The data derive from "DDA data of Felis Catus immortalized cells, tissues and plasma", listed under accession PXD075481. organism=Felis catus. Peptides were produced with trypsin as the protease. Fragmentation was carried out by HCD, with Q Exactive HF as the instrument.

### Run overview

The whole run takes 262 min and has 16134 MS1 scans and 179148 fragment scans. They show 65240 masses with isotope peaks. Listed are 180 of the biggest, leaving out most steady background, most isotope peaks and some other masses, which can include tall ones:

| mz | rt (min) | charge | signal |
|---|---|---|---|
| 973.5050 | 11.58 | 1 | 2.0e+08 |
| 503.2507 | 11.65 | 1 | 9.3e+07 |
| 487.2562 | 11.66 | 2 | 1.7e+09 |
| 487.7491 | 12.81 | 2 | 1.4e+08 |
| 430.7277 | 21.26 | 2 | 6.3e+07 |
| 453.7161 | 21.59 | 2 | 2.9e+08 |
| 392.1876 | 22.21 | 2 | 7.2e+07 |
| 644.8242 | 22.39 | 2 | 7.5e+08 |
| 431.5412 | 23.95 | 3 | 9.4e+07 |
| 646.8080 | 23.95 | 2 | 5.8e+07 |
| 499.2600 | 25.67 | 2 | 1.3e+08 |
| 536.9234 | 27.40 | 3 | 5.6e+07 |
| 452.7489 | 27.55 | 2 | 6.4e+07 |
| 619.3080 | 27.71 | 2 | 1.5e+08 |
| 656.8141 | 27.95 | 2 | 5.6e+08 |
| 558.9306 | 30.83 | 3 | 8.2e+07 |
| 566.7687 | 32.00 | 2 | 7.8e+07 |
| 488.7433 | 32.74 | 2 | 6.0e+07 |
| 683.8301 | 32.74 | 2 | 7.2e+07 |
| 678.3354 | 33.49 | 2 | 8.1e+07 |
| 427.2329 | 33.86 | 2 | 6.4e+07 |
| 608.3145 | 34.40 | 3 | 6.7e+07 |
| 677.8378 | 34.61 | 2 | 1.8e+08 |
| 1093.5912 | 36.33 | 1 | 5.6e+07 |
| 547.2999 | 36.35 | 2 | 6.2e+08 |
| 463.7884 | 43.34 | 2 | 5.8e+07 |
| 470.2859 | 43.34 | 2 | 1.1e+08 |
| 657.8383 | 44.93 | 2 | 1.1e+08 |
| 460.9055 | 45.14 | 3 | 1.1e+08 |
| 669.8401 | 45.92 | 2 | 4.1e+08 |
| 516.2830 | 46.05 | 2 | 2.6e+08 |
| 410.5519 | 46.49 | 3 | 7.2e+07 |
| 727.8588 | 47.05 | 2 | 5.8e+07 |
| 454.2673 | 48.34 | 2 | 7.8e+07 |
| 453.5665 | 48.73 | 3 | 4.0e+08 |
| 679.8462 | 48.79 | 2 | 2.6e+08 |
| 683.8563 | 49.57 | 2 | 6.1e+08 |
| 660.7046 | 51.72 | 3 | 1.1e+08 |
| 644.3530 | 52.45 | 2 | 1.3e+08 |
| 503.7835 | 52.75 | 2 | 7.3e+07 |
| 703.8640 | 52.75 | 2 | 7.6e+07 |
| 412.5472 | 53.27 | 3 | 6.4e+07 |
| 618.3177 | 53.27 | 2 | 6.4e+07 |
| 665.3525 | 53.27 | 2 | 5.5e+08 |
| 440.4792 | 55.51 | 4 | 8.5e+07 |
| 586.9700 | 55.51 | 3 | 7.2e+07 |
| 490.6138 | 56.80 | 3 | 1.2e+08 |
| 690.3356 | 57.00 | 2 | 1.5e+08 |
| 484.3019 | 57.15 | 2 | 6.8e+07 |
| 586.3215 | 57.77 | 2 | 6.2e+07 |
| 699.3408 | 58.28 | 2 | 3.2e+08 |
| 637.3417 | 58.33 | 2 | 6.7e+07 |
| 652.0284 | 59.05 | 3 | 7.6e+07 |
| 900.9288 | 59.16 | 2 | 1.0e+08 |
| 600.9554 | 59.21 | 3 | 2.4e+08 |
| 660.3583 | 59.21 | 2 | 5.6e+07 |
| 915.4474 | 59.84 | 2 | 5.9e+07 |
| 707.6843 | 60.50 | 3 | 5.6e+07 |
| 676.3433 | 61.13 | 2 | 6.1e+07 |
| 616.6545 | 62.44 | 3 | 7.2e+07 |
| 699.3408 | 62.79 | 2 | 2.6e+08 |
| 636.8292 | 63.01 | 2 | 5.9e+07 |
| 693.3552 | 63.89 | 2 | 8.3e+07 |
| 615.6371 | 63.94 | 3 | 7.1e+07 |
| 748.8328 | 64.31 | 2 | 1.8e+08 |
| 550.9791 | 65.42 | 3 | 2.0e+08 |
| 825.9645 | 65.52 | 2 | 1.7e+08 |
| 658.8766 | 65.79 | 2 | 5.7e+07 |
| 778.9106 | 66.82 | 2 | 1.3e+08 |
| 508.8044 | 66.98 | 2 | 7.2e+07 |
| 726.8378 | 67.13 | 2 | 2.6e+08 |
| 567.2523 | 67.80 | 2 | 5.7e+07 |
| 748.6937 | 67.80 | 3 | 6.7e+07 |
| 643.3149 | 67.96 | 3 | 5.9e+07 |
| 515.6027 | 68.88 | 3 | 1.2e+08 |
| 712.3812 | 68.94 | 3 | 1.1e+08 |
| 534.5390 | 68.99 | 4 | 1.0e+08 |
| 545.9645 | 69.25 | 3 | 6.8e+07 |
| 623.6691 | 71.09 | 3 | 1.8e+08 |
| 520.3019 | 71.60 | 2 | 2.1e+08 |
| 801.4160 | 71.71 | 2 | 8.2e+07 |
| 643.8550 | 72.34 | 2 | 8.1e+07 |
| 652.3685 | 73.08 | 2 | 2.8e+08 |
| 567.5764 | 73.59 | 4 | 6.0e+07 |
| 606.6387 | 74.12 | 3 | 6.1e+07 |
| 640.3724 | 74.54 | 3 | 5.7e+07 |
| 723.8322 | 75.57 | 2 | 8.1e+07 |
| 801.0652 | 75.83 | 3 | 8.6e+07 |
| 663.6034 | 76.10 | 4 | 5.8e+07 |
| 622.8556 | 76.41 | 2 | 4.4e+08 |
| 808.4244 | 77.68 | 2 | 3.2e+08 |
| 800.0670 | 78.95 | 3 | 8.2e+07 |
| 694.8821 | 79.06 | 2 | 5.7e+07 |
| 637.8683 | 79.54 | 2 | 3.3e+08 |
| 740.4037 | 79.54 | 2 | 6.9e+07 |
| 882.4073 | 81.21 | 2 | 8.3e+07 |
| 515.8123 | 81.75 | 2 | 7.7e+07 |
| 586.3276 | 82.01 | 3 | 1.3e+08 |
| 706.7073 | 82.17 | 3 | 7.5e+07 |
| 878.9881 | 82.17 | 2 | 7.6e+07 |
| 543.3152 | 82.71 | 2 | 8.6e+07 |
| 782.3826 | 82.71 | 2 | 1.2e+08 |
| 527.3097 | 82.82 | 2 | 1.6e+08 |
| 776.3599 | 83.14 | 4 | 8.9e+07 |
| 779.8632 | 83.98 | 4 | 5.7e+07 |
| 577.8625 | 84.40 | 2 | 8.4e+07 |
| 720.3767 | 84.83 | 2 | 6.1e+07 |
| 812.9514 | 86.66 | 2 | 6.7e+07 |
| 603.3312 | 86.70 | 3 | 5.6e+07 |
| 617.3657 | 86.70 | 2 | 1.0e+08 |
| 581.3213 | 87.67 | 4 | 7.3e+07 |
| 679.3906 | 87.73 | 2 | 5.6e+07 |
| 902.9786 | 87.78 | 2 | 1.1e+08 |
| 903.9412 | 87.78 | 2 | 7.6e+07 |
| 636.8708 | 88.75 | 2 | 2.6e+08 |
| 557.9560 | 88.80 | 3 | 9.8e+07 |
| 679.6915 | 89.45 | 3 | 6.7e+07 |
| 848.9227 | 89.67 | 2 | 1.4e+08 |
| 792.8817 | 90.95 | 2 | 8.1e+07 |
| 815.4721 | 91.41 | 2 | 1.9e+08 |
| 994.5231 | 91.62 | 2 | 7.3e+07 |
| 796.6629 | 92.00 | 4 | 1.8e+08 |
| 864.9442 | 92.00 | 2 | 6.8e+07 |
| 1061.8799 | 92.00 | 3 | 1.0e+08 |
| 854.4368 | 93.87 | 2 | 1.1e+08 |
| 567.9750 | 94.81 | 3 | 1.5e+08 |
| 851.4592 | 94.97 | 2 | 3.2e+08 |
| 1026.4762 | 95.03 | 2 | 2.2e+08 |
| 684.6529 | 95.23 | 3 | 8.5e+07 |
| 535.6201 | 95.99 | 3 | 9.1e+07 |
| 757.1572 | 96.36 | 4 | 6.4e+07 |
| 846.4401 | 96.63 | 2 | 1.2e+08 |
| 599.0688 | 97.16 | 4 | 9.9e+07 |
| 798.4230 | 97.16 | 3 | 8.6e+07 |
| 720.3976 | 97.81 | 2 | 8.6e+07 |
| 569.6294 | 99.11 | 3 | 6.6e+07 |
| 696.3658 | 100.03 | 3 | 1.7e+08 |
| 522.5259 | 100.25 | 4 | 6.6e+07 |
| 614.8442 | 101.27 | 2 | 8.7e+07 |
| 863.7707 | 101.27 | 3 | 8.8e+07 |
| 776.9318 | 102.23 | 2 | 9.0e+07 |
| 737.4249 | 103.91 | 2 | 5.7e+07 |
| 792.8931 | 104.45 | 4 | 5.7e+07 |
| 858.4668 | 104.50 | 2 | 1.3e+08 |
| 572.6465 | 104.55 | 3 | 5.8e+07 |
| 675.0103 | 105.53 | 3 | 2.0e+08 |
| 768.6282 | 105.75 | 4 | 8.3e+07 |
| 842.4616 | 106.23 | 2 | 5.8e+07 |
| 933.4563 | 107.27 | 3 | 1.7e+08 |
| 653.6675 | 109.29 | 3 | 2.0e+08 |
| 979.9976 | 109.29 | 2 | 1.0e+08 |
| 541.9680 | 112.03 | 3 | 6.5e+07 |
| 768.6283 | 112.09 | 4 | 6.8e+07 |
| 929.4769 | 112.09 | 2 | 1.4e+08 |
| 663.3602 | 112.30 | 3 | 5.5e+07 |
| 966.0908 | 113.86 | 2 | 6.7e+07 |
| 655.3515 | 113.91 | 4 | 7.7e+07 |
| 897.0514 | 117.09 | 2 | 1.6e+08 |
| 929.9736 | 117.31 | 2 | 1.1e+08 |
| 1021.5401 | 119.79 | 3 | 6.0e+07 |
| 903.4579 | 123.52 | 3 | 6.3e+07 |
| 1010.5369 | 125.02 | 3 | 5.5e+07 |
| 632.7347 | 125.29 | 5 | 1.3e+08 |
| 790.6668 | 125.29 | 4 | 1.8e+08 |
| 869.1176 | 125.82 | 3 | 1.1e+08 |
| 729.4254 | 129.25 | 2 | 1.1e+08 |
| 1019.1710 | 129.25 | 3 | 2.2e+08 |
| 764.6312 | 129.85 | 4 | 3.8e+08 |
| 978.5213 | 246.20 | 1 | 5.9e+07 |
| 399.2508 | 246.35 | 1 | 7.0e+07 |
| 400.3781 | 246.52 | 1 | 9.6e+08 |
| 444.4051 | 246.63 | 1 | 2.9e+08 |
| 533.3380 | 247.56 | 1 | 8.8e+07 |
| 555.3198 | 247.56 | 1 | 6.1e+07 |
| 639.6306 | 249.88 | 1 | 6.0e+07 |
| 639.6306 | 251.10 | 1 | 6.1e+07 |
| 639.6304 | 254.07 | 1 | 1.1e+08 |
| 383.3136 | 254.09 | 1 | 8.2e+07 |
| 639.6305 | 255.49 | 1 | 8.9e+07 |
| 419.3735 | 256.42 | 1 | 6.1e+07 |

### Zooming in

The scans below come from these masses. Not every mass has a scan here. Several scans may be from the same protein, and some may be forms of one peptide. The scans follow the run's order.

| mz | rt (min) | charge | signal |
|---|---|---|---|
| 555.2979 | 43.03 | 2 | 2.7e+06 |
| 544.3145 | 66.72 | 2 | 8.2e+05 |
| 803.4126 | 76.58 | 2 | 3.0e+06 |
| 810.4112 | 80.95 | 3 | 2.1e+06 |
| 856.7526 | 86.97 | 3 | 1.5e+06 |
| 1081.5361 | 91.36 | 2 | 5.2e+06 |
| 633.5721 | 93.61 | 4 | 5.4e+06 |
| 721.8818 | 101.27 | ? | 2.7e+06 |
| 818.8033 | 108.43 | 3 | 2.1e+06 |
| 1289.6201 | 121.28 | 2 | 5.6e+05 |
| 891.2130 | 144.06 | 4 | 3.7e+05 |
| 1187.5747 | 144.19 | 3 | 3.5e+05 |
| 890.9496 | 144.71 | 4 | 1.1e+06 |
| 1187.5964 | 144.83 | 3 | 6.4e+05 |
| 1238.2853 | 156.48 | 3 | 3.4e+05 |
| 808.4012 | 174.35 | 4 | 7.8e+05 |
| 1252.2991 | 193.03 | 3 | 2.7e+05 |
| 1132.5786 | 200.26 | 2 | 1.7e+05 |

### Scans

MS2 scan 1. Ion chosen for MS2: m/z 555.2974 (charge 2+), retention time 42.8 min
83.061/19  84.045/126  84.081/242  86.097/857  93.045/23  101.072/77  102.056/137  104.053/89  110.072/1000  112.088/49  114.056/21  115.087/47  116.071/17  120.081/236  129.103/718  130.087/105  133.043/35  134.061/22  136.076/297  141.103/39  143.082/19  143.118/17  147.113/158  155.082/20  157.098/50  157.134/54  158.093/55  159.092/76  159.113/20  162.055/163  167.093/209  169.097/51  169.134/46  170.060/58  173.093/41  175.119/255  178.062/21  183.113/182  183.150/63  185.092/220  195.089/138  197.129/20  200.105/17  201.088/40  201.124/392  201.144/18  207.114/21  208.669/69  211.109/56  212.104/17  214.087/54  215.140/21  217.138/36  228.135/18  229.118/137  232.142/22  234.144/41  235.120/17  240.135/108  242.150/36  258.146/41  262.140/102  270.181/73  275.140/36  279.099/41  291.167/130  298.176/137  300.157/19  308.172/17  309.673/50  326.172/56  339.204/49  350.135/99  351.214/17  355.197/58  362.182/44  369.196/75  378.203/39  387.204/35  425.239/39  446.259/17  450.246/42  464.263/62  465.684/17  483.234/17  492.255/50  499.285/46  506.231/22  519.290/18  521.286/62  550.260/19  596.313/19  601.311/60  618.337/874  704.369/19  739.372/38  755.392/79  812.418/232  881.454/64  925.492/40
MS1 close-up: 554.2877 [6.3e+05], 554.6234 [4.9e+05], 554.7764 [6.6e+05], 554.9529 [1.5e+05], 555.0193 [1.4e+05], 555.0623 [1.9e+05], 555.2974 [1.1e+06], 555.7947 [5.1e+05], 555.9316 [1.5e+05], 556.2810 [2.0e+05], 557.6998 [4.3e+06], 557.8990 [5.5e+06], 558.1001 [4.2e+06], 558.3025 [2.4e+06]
Fragment ions: {"y1 +R": 175.119, "y2 +G": 232.142, "y4 +AF": 450.246, "y5 +A": 521.286, "y6 +P": 618.337, "y6^2": 309.673, "y7 +H": 755.392, "y7^2": 378.203, "y8 +G": 812.418, "y9 +L": 925.492, "b1 +(ac)-A": 114.056, "b2 +A": 185.092, "b3 +L": 298.176, "b4 +G": 355.197, "b5 +H": 492.255, "y1-NH3": 158.093, "y3-NH3": 362.182, "y6-NH3": 601.311, "a2": 157.098, "a3": 270.181, "a5": 464.263, "int AA-CO": 115.087, "int PA-CO": 141.103, "int AA": 143.082, "int GH-CO": 167.093, "int PA": 169.097, "int GH": 195.089, "int HP": 235.120, "int PAA": 240.135, "int ALG": 242.150, "int LGH": 308.172, "int PAAF": 387.204, "imm L/I": 86.097, "imm H": 110.072, "imm R-NH3": 112.088, "imm F": 120.081}
Best match: (ac)-AALGHPAAFGR
Match confidence: high
From: Dimethylargininase (DDAH1, A0ABI7YPM5)

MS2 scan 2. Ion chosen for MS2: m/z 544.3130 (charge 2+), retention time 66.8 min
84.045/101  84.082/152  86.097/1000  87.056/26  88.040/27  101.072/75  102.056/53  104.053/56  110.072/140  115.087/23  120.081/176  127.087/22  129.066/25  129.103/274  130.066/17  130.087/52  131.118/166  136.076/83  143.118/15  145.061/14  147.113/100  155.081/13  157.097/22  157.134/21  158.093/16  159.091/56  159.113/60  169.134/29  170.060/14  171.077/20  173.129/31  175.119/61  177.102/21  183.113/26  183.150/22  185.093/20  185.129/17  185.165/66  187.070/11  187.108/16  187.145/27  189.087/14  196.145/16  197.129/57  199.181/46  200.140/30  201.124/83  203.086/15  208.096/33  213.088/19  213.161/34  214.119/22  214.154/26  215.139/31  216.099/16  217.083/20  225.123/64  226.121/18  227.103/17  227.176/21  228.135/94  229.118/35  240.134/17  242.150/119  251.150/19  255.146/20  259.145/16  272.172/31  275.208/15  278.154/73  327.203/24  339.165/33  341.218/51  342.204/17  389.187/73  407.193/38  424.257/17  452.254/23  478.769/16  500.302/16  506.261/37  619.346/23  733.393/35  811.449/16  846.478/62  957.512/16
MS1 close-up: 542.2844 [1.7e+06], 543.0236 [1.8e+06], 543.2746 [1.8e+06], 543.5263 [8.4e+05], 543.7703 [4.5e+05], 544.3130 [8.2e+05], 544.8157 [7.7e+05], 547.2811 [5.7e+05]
Fragment ions: {"y1 +K": 147.113, "y2 +M": 278.154, "y3 +E": 407.193, "y4 +V": 506.261, "y5 +L": 619.346, "y6 +N": 733.393, "y7 +L": 846.478, "b2 +LQ": 242.150, "y1-H2O": 129.103, "y1-NH3": 130.087, "y3-H2O": 389.187, "y8-NH3": 957.512, "y8-H2O^2": 478.769, "b2-NH3": 225.123, "b4-NH3": 452.254, "a2": 214.154, "int NLV": 327.203, "int LNL": 341.218, "int LVE": 342.204, "imm E-H2O": 84.045, "imm K-NH3": 84.082, "imm L/I": 86.097, "imm N": 87.056, "imm Q": 101.072, "imm E": 102.056, "imm M": 104.053}
Best match: LQLNLVEMK
Match confidence: high
From: Dimethylargininase (DDAH1, A0ABI7YPM5)

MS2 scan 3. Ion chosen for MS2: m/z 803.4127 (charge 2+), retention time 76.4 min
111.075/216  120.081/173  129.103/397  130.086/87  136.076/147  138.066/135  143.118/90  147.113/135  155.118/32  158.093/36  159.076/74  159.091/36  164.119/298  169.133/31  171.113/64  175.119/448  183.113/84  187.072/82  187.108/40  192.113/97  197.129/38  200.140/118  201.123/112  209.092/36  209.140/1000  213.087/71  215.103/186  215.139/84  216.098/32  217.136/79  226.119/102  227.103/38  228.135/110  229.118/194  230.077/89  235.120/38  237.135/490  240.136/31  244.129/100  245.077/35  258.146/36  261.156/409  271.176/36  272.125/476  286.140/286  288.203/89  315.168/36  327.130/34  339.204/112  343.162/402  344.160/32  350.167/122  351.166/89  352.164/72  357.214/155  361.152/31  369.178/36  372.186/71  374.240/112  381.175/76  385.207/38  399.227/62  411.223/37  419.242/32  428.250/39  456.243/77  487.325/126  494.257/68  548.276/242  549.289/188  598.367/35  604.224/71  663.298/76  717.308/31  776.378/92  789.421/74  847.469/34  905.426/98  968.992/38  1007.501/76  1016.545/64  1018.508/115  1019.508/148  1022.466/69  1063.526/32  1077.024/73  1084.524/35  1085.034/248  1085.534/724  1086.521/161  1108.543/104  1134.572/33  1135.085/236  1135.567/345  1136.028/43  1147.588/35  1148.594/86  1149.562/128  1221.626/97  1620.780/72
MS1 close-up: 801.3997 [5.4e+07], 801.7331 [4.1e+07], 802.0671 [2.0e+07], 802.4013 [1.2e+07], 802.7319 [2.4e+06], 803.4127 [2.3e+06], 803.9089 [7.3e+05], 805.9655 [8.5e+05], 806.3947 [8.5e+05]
Fragment ions: {"y1 +K": 147.113, "y2 +N": 261.156, "y3 +I": 374.240, "y4 +L": 487.325, "y7 +C(cam)SI": 847.469, "y8 +C(cam)": 1007.501, "y9 +T": 1108.543, "y10 +L": 1221.626, "b2 +VD": 215.103, "b3 +G": 272.125, "b4 +L": 385.207, "y1-H2O": 129.103, "y1-NH3": 130.086, "y3-NH3": 357.214, "a2": 187.108, "a3": 244.129}
Best match: VDGLLTC(cam)C(cam)SILINK
Match confidence: high
From: Dimethylargininase (DDAH1, A0ABI7YPM5)
Probable second peptide in the scan: LDNLMLELDGTENK, charge 2, m/z 802.90; its peaks: b2 229.118, b3 343.162, b4 456.243, y6 663.298, y7 776.378, y8 905.426, y9 1018.508

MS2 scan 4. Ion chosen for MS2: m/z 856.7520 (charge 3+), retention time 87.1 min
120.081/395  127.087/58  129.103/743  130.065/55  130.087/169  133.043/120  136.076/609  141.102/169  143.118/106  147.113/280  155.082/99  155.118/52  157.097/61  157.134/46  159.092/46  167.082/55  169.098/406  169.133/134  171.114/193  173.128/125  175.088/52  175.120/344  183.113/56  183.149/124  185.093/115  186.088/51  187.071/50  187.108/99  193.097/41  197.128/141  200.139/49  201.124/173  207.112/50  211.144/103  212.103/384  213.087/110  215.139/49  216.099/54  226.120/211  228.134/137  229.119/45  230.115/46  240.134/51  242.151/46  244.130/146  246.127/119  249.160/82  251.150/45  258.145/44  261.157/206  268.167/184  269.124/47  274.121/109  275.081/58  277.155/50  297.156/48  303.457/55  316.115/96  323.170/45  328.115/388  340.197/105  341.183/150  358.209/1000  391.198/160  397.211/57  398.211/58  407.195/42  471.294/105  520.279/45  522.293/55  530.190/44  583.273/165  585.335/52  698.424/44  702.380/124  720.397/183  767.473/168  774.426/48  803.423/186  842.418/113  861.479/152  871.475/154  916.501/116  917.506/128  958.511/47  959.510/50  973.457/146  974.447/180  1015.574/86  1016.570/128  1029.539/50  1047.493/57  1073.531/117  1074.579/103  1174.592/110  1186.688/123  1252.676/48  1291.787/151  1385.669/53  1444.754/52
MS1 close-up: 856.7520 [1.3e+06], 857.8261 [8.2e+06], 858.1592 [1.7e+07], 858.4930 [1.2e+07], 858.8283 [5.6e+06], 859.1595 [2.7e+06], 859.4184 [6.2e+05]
Fragment ions: {"y1 +K": 147.113, "y2 +N": 261.157, "y3 +P": 358.209, "y4 +I": 471.294, "y5 +N": 585.335, "y6 +L": 698.424, "y7 +Y": 861.479, "b3 +YDK": 407.195, "b4 +L": 520.279, "b6 +TV": 720.397, "b9 +PDD": 1047.493, "y1-H2O": 129.103, "y1-NH3": 130.087, "y2-NH3": 244.130, "y3-H2O": 340.197, "y3-NH3": 341.183, "b6-H2O": 702.380, "int MAA": 274.121, "int PDD": 328.115, "int YLN": 391.198, "int PDDMA": 530.190, "imm C(cam)": 133.043, "imm Y": 136.076}
Best match: YDKLTVPDDMAANC(cam)IYLNIPNK
Match confidence: high
From: Dimethylargininase (DDAH1, A0ABI7YPM5)

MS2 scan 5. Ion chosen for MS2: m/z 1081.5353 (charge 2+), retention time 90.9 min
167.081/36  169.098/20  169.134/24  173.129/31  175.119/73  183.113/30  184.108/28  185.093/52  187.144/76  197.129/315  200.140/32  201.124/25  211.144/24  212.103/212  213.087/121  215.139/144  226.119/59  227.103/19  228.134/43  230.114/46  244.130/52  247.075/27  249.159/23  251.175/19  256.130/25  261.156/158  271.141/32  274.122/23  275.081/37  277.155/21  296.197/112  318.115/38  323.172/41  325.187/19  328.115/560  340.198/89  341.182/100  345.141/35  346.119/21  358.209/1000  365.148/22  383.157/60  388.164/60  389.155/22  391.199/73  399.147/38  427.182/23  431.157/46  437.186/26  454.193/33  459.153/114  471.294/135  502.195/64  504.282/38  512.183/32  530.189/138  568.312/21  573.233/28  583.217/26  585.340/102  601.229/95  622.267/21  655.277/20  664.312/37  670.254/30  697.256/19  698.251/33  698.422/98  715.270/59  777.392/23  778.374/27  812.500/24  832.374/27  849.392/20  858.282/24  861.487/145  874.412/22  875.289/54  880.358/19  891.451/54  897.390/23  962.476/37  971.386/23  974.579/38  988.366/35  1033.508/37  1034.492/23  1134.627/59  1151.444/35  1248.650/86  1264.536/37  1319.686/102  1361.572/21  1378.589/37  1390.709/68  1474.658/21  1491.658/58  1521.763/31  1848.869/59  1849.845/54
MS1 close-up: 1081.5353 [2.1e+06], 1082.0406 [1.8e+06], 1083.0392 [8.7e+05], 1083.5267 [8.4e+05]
Compared with scan 4, this peptide measures about 406.18 Da lighter. Shared peaks include that scan's y2, y3, y4, y5, y6 and y7.
Fragment ions: {"y2 +NK": 261.156, "y3 +P": 358.209, "y4 +I": 471.294, "y5 +N": 585.340, "y6 +L": 698.422, "y7 +Y": 861.487, "y8 +I": 974.579, "y10 +NC(cam)": 1248.650, "y11 +A": 1319.686, "y12 +A": 1390.709, "y13 +M": 1521.763, "y16 +PDD": 1848.869, "b2 +LT": 215.139, "y2-NH3": 244.130, "y3-H2O": 340.198, "y3-NH3": 341.182, "y5-NH3": 568.312, "b2-H2O": 197.129, "b3-H2O": 296.197, "a2": 187.144, "int TV-CO": 173.129, "int TV-H2O": 183.113, "int PN-CO": 184.108, "int PD-CO": 185.093, "int LN-CO": 200.140, "int TV": 201.124, "int IP": 211.144, "int PN": 212.103, "int PD": 213.087, "int LN": 228.134, "int DM": 247.075, "int IY-CO": 249.159, "int C(cam)I": 274.122, "int NC(cam)": 275.081, "int IY": 277.155, "int DMA": 318.115, "int NIP": 325.187, "int PDD": 328.115, "int ANC(cam)": 346.119, "int NC(cam)I": 388.164, "int YLN": 391.199, "int VPDD": 427.182, "int C(cam)IY": 437.186, "int PDDM": 459.153, "int IYLN": 504.282, "int PDDMAA": 601.229}
Best match: LTVPDDMAANC(cam)IYLNIPNK
Match confidence: high
From: Dimethylargininase (DDAH1, A0ABI7YPM5)

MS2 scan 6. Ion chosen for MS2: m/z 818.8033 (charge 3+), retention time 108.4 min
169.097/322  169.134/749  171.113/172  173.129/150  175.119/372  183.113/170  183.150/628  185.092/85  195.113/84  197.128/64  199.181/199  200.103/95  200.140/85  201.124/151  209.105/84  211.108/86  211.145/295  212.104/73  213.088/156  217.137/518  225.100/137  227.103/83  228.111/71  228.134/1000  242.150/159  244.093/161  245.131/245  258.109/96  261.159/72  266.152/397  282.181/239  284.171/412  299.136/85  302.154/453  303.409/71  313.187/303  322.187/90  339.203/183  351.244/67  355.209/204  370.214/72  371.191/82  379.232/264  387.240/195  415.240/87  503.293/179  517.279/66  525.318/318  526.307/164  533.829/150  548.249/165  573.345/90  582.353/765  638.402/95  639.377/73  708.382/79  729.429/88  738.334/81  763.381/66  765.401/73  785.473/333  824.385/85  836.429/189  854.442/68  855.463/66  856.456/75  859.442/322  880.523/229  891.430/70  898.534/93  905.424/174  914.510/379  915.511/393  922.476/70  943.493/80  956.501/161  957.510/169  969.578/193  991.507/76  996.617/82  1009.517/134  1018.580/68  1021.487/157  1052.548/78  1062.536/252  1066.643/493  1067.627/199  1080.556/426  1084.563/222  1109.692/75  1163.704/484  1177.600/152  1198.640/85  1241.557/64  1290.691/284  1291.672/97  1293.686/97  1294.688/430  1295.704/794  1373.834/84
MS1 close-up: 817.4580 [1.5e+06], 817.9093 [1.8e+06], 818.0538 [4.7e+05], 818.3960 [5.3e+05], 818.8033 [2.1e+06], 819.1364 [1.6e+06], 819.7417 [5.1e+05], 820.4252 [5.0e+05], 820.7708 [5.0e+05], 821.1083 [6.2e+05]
Fragment ions: {"y2 +HK": 284.171, "y3 +A": 355.209, "y5 +GL": 525.318, "y6 +L": 638.402, "y7 +F": 785.473, "y8 +I": 898.534, "y9 +A": 969.578, "y10 +P": 1066.643, "y10^2": 533.829, "y11 +P": 1163.704, "y11^2": 582.353, "y13 +PL": 1373.834, "b2 +LM": 245.131, "b3 +G": 302.154, "b4 +L": 415.240, "b8": 922.476, "b9 +S": 1009.517, "b10 +A": 1080.556, "b11 +P": 1177.600, "b12 +L": 1290.691, "y20-H2O^2": 1067.627, "b9-H2O": 991.507, "b10-H2O": 1062.536, "a2": 217.137, "a4": 387.240, "int GLA": 242.150, "int PPA": 266.152, "int APL": 282.181, "int LAH": 322.187, "int IEQ": 371.191, "int APLP": 379.232, "int PPAIF": 526.307}
Best match: LMGLIEQHSAPLPPAIFLGLAHK via the M+1 peak
Match confidence: high
From: Farnesyl pyrophosphate synthase (FDPS, A0ABI7WY04)

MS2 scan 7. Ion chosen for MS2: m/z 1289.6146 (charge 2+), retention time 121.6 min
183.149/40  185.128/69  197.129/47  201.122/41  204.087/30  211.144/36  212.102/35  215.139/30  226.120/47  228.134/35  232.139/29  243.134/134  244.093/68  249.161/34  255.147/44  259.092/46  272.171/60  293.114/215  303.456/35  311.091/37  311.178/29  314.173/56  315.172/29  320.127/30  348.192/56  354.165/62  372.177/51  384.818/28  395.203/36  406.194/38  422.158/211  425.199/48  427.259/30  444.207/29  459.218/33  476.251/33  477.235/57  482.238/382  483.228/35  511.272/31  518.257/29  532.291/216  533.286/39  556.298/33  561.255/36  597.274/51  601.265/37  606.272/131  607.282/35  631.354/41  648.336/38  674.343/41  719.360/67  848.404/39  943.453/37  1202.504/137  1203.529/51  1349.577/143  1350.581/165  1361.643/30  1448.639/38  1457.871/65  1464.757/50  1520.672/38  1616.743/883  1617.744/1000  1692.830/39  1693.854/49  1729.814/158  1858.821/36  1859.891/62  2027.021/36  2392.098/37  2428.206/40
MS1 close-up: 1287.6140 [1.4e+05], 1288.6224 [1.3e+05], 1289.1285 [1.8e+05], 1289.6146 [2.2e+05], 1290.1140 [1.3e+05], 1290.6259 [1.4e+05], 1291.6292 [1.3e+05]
Fragment ions: {"y2 +GR": 232.139, "y3 +Y": 395.203, "y4 +S": 482.238, "y10": 1202.504, "y11 +F": 1349.577, "y12 +V": 1448.639, "y14 +PA": 1616.743, "y15 +L": 1729.814, "b2 +AL": 185.128, "b3 +Y": 348.192, "b4 +E": 477.235, "b5 +E": 606.272, "b6 +L": 719.360, "b7 +E": 848.404, "b4-H2O": 459.218, "int EEL-H2O": 354.165, "int EEL": 372.177, "int LYE": 406.194, "int YEE": 422.158, "y11 isotope": 1350.581, "y14 isotope": 1617.744}
Best match: ALYEELELPAVFGQYQEDSYGR via the M+1 peak
Match confidence: high
From: Farnesyl pyrophosphate synthase (FDPS, A0ABI7WY04)

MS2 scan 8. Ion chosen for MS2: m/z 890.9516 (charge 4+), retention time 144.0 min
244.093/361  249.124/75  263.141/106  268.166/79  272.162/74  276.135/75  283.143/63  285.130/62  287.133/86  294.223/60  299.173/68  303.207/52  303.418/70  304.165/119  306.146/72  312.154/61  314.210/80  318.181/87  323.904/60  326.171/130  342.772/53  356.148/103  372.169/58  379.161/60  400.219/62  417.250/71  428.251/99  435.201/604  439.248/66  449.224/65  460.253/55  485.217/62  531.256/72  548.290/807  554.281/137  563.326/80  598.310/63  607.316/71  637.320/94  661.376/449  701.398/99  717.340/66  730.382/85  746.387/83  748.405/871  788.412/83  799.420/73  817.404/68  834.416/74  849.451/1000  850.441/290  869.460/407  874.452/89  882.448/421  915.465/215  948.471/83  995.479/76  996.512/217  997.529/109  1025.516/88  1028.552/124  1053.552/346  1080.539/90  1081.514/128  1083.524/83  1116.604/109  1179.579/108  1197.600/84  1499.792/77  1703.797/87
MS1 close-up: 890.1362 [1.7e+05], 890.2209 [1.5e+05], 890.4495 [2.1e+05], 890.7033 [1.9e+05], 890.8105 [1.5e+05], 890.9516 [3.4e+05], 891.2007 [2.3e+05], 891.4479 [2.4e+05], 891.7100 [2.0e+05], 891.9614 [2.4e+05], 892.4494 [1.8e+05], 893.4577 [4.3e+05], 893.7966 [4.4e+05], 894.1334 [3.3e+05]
Fragment ions: {"y2 +ER": 304.165, "y3 +M": 435.201, "y4 +L": 548.290, "y5 +L": 661.376, "y6 +S": 748.405, "y7 +T": 849.451, "y9 +GF": 1053.552, "y11 +GS": 1197.600, "y17": 1703.797, "y30^3": 1083.524, "b7^3": 276.135, "b9 +GL": 996.512, "y2-NH3": 287.133, "y4-NH3": 531.256, "y6-H2O": 730.382, "y11-H2O": 1179.579, "y19-NH3^2": 995.479, "int FT": 249.124, "int GLQ": 299.173, "int GFT": 306.146, "int SLL": 314.210, "int GFL": 318.181}
Best match: KLAEHC(cam)SGLQGFLIFRSFGGGTGSGFTSLLMER
Match confidence: fairly high
From: a variant or close relative of Tubulin alpha chain (TUBA4A, A0ABI8A487)

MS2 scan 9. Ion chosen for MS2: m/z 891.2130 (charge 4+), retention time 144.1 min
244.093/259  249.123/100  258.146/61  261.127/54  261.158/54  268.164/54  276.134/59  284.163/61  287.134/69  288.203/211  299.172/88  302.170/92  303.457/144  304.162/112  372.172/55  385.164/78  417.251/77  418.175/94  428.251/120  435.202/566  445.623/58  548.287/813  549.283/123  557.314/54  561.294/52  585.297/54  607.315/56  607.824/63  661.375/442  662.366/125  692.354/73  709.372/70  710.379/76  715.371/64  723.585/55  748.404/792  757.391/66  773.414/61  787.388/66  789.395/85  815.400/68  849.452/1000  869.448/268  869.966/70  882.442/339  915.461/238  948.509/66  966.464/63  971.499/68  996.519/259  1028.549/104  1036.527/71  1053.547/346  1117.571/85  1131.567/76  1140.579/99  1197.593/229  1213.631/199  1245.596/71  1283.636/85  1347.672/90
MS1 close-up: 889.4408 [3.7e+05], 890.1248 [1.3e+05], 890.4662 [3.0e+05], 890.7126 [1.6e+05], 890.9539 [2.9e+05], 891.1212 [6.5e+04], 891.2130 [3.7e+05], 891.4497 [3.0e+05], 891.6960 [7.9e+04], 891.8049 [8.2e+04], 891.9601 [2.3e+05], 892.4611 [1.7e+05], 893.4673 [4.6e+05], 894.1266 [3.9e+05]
Fragment ions: {"y2 +ER": 304.162, "y3 +M": 435.202, "y4 +L": 548.287, "y5 +L": 661.375, "y6 +S": 748.404, "y7 +T": 849.452, "y8 +F": 996.519, "y9 +G": 1053.547, "y10 +S": 1140.579, "y11 +G": 1197.593, "b7^3": 276.134, "y2-NH3": 287.134, "y3-NH3": 418.175, "y9-NH3": 1036.527, "b26-H2O^2": 1347.672, "int FT": 249.123, "int SGL": 258.146, "int FL": 261.158, "int TSL-H2O": 284.163, "int GLQ": 299.172, "int TSL": 302.170}
Best match: KLAEHC(cam)SGLQGFLIFRSFGGGTGSGFTSLLMER via the M+1 peak
Match confidence: fairly high
From: a variant or close relative of Tubulin alpha chain (TUBA4A, A0ABI8A487)

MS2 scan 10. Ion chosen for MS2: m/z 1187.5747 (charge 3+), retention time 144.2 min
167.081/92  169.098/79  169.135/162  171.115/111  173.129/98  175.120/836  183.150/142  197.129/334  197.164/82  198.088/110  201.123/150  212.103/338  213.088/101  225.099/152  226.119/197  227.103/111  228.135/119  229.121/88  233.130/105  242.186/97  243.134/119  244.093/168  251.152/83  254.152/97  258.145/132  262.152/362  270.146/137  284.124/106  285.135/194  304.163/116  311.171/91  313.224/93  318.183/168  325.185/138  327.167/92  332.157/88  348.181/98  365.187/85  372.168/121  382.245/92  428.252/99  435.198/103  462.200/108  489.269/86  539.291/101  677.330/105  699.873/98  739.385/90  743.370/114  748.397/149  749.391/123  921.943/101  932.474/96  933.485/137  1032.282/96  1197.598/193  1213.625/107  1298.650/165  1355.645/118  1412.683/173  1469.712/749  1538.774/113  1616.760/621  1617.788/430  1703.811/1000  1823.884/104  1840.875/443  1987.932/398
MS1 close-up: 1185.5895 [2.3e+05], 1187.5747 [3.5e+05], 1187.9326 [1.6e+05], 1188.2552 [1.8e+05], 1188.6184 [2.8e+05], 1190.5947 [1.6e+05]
Same neutral mass as scan 8, at another charge and at about the same time. Shared peaks include that scan's y2, y3, y6, y11 and y17.
Fragment ions: {"y1 +R": 175.120, "y2 +E": 304.163, "y3 +M": 435.198, "y6 +SLL": 748.397, "y11": 1197.598, "y12 +T": 1298.650, "y13 +G": 1355.645, "y14 +G": 1412.683, "y15 +G": 1469.712, "y16 +F": 1616.760, "y17 +S": 1703.811, "b2 +KL": 242.186, "b3 +A": 313.224, "y18-NH3^2": 921.943, "int SGL": 258.145, "int GFL": 318.183}
Best match: KLAEHC(cam)SGLQGFLIFRSFGGGTGSGFTSLLMER
Match confidence: fairly high
From: a variant or close relative of Tubulin alpha chain (TUBA4A, A0ABI8A487)

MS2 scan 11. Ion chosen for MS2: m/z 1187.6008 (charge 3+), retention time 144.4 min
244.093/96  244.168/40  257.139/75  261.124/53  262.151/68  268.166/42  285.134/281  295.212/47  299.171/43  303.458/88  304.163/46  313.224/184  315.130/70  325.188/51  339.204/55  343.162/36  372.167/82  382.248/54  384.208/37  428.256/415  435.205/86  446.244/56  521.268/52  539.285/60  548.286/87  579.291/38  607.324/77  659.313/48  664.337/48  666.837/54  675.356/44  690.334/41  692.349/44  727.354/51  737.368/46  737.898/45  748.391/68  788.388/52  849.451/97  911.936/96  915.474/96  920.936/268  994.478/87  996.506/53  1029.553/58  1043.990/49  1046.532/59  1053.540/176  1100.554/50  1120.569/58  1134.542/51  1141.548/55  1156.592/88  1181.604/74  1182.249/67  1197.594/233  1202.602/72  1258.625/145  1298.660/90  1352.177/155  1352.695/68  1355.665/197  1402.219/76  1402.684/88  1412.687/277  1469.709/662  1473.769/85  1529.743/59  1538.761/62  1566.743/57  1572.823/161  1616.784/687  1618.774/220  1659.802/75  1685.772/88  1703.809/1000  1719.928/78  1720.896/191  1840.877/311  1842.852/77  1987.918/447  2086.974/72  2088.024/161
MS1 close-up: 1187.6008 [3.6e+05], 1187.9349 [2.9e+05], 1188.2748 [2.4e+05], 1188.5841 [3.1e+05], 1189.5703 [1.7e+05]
Same neutral mass as scan 8, in a different charge state and at about the same time. The peaks in common include that scan's y2, y3, y4, y7, y9, y11 and y17.
Fragment ions: {"y2 +ER": 304.163, "y3 +M": 435.205, "y4 +L": 548.286, "y7 +TSL": 849.451, "y9 +GF": 1053.540, "y11 +GS": 1197.594, "y13 +GT": 1355.665, "y14 +G": 1412.687, "y15 +G": 1469.709, "y16 +F": 1616.784, "y17 +S": 1703.809, "b3 +KLA": 313.224, "b3-H2O": 295.212, "b23-NH3^2": 1202.602, "p-H2O^3": 1181.604, "int GLQ": 299.171, "int LQGF": 446.244}
Best match: KLAEHC(cam)SGLQGFLIFRSFGGGTGSGFTSLLMER
Match confidence: fairly high
From: a variant or close relative of Tubulin alpha chain (TUBA4A, A0ABI8A487)

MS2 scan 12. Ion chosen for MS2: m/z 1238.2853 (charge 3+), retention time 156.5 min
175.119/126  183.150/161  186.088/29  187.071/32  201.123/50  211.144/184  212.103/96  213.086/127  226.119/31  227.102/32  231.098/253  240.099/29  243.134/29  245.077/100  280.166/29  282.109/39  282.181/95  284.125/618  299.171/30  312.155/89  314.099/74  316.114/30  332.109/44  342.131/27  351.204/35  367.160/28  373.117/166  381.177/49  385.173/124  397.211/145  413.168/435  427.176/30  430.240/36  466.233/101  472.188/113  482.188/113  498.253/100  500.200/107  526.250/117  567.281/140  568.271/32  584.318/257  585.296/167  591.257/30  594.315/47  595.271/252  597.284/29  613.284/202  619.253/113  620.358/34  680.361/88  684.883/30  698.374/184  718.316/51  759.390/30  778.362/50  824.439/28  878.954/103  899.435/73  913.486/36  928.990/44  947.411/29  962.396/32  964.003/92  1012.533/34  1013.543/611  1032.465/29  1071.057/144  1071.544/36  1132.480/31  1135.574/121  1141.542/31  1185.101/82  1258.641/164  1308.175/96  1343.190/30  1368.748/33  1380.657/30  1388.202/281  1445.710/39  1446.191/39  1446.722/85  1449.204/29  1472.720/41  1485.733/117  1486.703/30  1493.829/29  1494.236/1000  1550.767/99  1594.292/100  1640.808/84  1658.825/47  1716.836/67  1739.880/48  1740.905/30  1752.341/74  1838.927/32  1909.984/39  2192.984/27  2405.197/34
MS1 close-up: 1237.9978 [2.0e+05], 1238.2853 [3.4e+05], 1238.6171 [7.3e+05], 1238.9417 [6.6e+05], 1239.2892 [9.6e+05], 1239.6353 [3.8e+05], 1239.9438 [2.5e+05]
Fragment ions: {"y1 +R": 175.119, "y4 +APS": 430.240, "y6 +PG": 584.318, "y12^2": 620.358, "y13 +E": 1368.748, "y13^2": 684.883, "y16^2 +VC(cam)E": 878.954, "y18^2 +AV": 964.003, "y19^2 +V": 1013.543, "y20^2 +D": 1071.057, "y21^2 +E": 1135.574, "y22^2 +V": 1185.101, "y23^2 +F": 1258.641, "y24^2 +V": 1308.175, "y25^2 +C(cam)": 1388.202, "y26^2 +D": 1445.710, "y27^2 +P": 1494.236, "y28^2 +L": 1550.767, "y29^2 +S": 1594.292, "y30^2 +E": 1658.825, "b2 +LP": 211.144, "b3 +A": 282.181, "b4 +D": 397.211, "b5 +E": 526.250, "b6 +S": 613.284, "y6-NH3": 567.281, "y8-NH3": 824.439, "y15-NH3": 1640.808, "y16-NH3": 1739.880, "y17-NH3": 1838.927, "y18-NH3": 1909.984, "y27-NH3^2": 1485.733, "b6-H2O": 595.271, "a2": 183.150, "a5": 498.253, "int AD": 187.071, "int SL": 201.123, "int PD": 213.086, "int PGA": 226.119, "int ET": 231.098, "int DE": 245.077, "int PAD": 284.125, "int DES-H2O": 314.099, "int ADE": 316.114, "int DES": 332.109, "int PDC(cam)": 373.117, "int PADE": 413.168, "int PDC(cam)V": 472.188, "int PADES": 500.200, "int PDC(cam)VF": 619.253}
Best match: LPADESLPDC(cam)VFVEDVAVVC(cam)EETALITRPGAPSR
Match confidence: high
From: Dimethylargininase (DDAH1, A0ABI7YPM5)

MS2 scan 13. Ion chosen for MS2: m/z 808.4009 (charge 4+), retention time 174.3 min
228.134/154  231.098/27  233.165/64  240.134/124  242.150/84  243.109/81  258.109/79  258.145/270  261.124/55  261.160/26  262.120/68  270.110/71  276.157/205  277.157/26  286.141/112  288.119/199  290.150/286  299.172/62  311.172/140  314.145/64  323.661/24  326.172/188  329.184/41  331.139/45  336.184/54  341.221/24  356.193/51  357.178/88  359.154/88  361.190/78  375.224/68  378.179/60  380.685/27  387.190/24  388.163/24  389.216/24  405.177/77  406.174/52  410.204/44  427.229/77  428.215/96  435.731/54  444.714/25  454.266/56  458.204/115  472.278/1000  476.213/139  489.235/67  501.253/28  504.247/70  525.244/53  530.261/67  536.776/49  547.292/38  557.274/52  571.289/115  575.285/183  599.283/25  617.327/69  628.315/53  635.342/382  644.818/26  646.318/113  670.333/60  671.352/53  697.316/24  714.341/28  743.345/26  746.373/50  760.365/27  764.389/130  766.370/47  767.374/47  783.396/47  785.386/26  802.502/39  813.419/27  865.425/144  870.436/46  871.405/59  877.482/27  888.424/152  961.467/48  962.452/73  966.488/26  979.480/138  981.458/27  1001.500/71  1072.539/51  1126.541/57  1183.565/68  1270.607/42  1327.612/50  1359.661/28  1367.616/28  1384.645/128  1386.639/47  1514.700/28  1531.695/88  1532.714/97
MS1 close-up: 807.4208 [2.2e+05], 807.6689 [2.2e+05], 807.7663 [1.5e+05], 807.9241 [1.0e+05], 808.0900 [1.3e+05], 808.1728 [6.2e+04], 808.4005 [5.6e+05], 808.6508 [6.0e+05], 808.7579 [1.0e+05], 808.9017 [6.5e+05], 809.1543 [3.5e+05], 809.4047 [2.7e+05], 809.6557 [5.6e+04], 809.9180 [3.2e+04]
Fragment ions: {"y2 +EK": 276.157, "y3 +V": 375.224, "y4 +P": 472.278, "y5 +Y": 635.342, "y6 +E": 764.389, "y7 +T": 865.425, "y8 +N": 979.480, "y9 +F": 1126.541, "y10 +G": 1183.565, "y11 +S": 1270.607, "y12 +G": 1327.612, "y13 +G": 1384.645, "y14 +F": 1531.695, "y14^2": 766.370, "b3 +AFA": 290.150, "b4 +A": 361.190, "b5 +D": 476.213, "b6 +V": 575.285, "b7 +A": 646.318, "b8 +N": 760.365, "b9 +Q": 888.424, "b10 +L": 1001.500, "b11 +A": 1072.539, "b14 +TDA": 1359.661, "y2-H2O": 258.145, "y4-H2O": 454.266, "y5-H2O": 617.327, "y6-H2O": 746.373, "y8-H2O": 961.467, "y8-NH3": 962.452, "y13-NH3": 1367.616, "y14-NH3": 1514.700, "b5-H2O": 458.204, "b6-H2O": 557.274, "b7-H2O": 628.315, "b8-NH3": 743.345, "b9-NH3": 871.405, "a6": 547.292, "int VQ": 228.134, "int TE": 231.098, "int IF-CO": 233.165, "int QL": 242.150, "int NQ": 243.109, "int AAD": 258.109, "int YP": 261.124, "int IF": 261.160, "int FN": 262.120, "int ATD-H2O": 270.110, "int ADV": 286.141, "int ATD": 288.119, "int AVQ": 299.172, "int ANQ": 314.145, "int PVE": 326.172, "int VQI": 341.221, "int NQL": 356.193, "int AADV": 357.178, "int ATDA": 359.154, "int TDAV": 387.190, "int QIF": 389.216, "int FAAD": 405.177, "int SGFN": 406.174, "int ANQL": 427.229, "int EYPV": 489.235}
Best match: AFAADVANQLATDAVQIFGGSGFNTEYPVEK
Match confidence: high
From: Medium-chain specific acyl-CoA dehydrogenase, mitochondrial (ALDH1A3, A0ABI7Y1A1)

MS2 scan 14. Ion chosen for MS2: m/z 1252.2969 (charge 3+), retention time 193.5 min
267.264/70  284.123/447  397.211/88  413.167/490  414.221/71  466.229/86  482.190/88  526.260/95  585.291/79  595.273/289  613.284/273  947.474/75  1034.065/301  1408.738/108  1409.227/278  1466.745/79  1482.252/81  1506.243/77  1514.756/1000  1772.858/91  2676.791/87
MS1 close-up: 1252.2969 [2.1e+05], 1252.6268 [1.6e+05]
Relative to scan 12, the neutral mass is about 42.03 Da heavier. Recurring here: that scan's b4, b5 and b6. Moved by the same mass, divided by the ion's charge: that scan's y25^2 to 1409.227 (y26^2 here), y26^2 to 1466.745 (y27^2 here).
Fragment ions: {"y26^2": 1409.227, "y27^2 +D": 1466.745, "y33^2": 1772.858, "b4": 397.211, "b5 +E": 526.260, "b6 +S": 613.284, "y28-H2O^2": 1506.243, "b6-H2O": 595.273, "a6": 585.291, "int PAD": 284.123, "int PADE": 413.167}
Best match: LPADESLPDCVFVEDVAVVCEETALITRPGAPSRR
Match confidence: low
From: Dimethylargininase (DDAH1, A0ABI7YPM5), if the peptide is right

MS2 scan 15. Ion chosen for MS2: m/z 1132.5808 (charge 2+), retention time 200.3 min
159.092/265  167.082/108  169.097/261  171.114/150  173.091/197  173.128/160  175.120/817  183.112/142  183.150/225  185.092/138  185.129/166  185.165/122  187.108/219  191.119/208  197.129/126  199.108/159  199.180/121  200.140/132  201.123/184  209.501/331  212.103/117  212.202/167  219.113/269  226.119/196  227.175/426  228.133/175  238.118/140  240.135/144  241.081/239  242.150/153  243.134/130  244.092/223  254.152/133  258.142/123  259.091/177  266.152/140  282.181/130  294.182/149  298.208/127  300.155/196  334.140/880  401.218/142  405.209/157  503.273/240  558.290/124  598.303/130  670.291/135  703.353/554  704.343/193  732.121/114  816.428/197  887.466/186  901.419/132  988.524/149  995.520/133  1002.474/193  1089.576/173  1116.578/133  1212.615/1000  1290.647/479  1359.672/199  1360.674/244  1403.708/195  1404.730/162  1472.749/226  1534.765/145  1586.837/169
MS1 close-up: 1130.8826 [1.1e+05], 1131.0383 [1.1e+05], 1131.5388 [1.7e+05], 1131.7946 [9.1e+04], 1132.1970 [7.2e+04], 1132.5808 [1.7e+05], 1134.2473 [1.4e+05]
Fragment ions: {"y1 +R": 175.120, "y4 +AWA": 503.273, "y6 +AE": 703.353, "y7 +I": 816.428, "y8 +A": 887.466, "y9 +T": 988.524, "y10 +T": 1089.576, "y12 +SN": 1290.647, "y13 +L": 1403.708, "b2 +VQ": 228.133, "b11-CH4SO": 1212.615, "b12-H2O": 1359.672, "a2": 200.140, "imm W": 159.092, "b12-H2O isotope": 1360.674}
Best match: VQRAVC(cam)M(ox)LSNTTAIAEAWAR
Match confidence: high
From: Tubulin alpha chain (TUBA4A, A0ABI8A487)

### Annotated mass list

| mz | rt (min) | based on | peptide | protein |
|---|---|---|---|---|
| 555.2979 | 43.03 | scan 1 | (ac)-AALGHPAAFGR | DDAH1 |
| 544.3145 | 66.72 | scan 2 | LQLNLVEMK | DDAH1 |
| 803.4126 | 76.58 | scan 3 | VDGLLTC(cam)C(cam)SILINK | DDAH1 |
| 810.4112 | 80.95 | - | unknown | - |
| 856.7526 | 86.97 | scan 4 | YDKLTVPDDMAANC(cam)IYLNIPNK | DDAH1 |
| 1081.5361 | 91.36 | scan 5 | LTVPDDMAANC(cam)IYLNIPNK | DDAH1 |
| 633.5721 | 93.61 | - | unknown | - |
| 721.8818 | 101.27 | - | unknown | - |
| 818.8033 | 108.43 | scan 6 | LMGLIEQHSAPLPPAIFLGLAHK via the M+1 peak | FDPS |
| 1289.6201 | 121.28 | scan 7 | ALYEELELPAVFGQYQEDSYGR via the M+1 peak | FDPS |
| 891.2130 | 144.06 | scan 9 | KLAEHC(cam)SGLQGFLIFRSFGGGTGSGFTSLLMER via the M+1 peak | a variant or close relative of TUBA4A |
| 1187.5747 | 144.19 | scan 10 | KLAEHC(cam)SGLQGFLIFRSFGGGTGSGFTSLLMER | a variant or close relative of TUBA4A |
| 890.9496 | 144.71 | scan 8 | KLAEHC(cam)SGLQGFLIFRSFGGGTGSGFTSLLMER | a variant or close relative of TUBA4A |
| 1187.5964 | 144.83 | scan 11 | KLAEHC(cam)SGLQGFLIFRSFGGGTGSGFTSLLMER | a variant or close relative of TUBA4A |
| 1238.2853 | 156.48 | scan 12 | LPADESLPDC(cam)VFVEDVAVVC(cam)EETALITRPGAPSR | DDAH1 |
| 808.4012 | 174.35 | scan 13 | AFAADVANQLATDAVQIFGGSGFNTEYPVEK | ALDH1A3 |
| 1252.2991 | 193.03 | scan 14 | LPADESLPDCVFVEDVAVVCEETALITRPGAPSRR (uncertain) | DDAH1, if the peptide is right |
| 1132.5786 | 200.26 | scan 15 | VQRAVC(cam)M(ox)LSNTTAIAEAWAR | TUBA4A |

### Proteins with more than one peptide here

- Scans 1, 2, 3, 4, 5 and 12: 6 peptides of Dimethylargininase (DDAH1, A0ABI7YPM5). These scans cover residues 2-12, 65-98, 112-120, 209-230 and 268-281 of its 374 residues. Scan 14 may belong here too.
- Scans 6 and 7: 2 peptides of Farnesyl pyrophosphate synthase (FDPS, A0ABI7WY04). These scans cover residues 489-533 of its 539 residues.
- Scans 8, 9, 10, 11 and 15: 2 peptides of Tubulin alpha chain (TUBA4A, A0ABI8A487) or of its close relatives.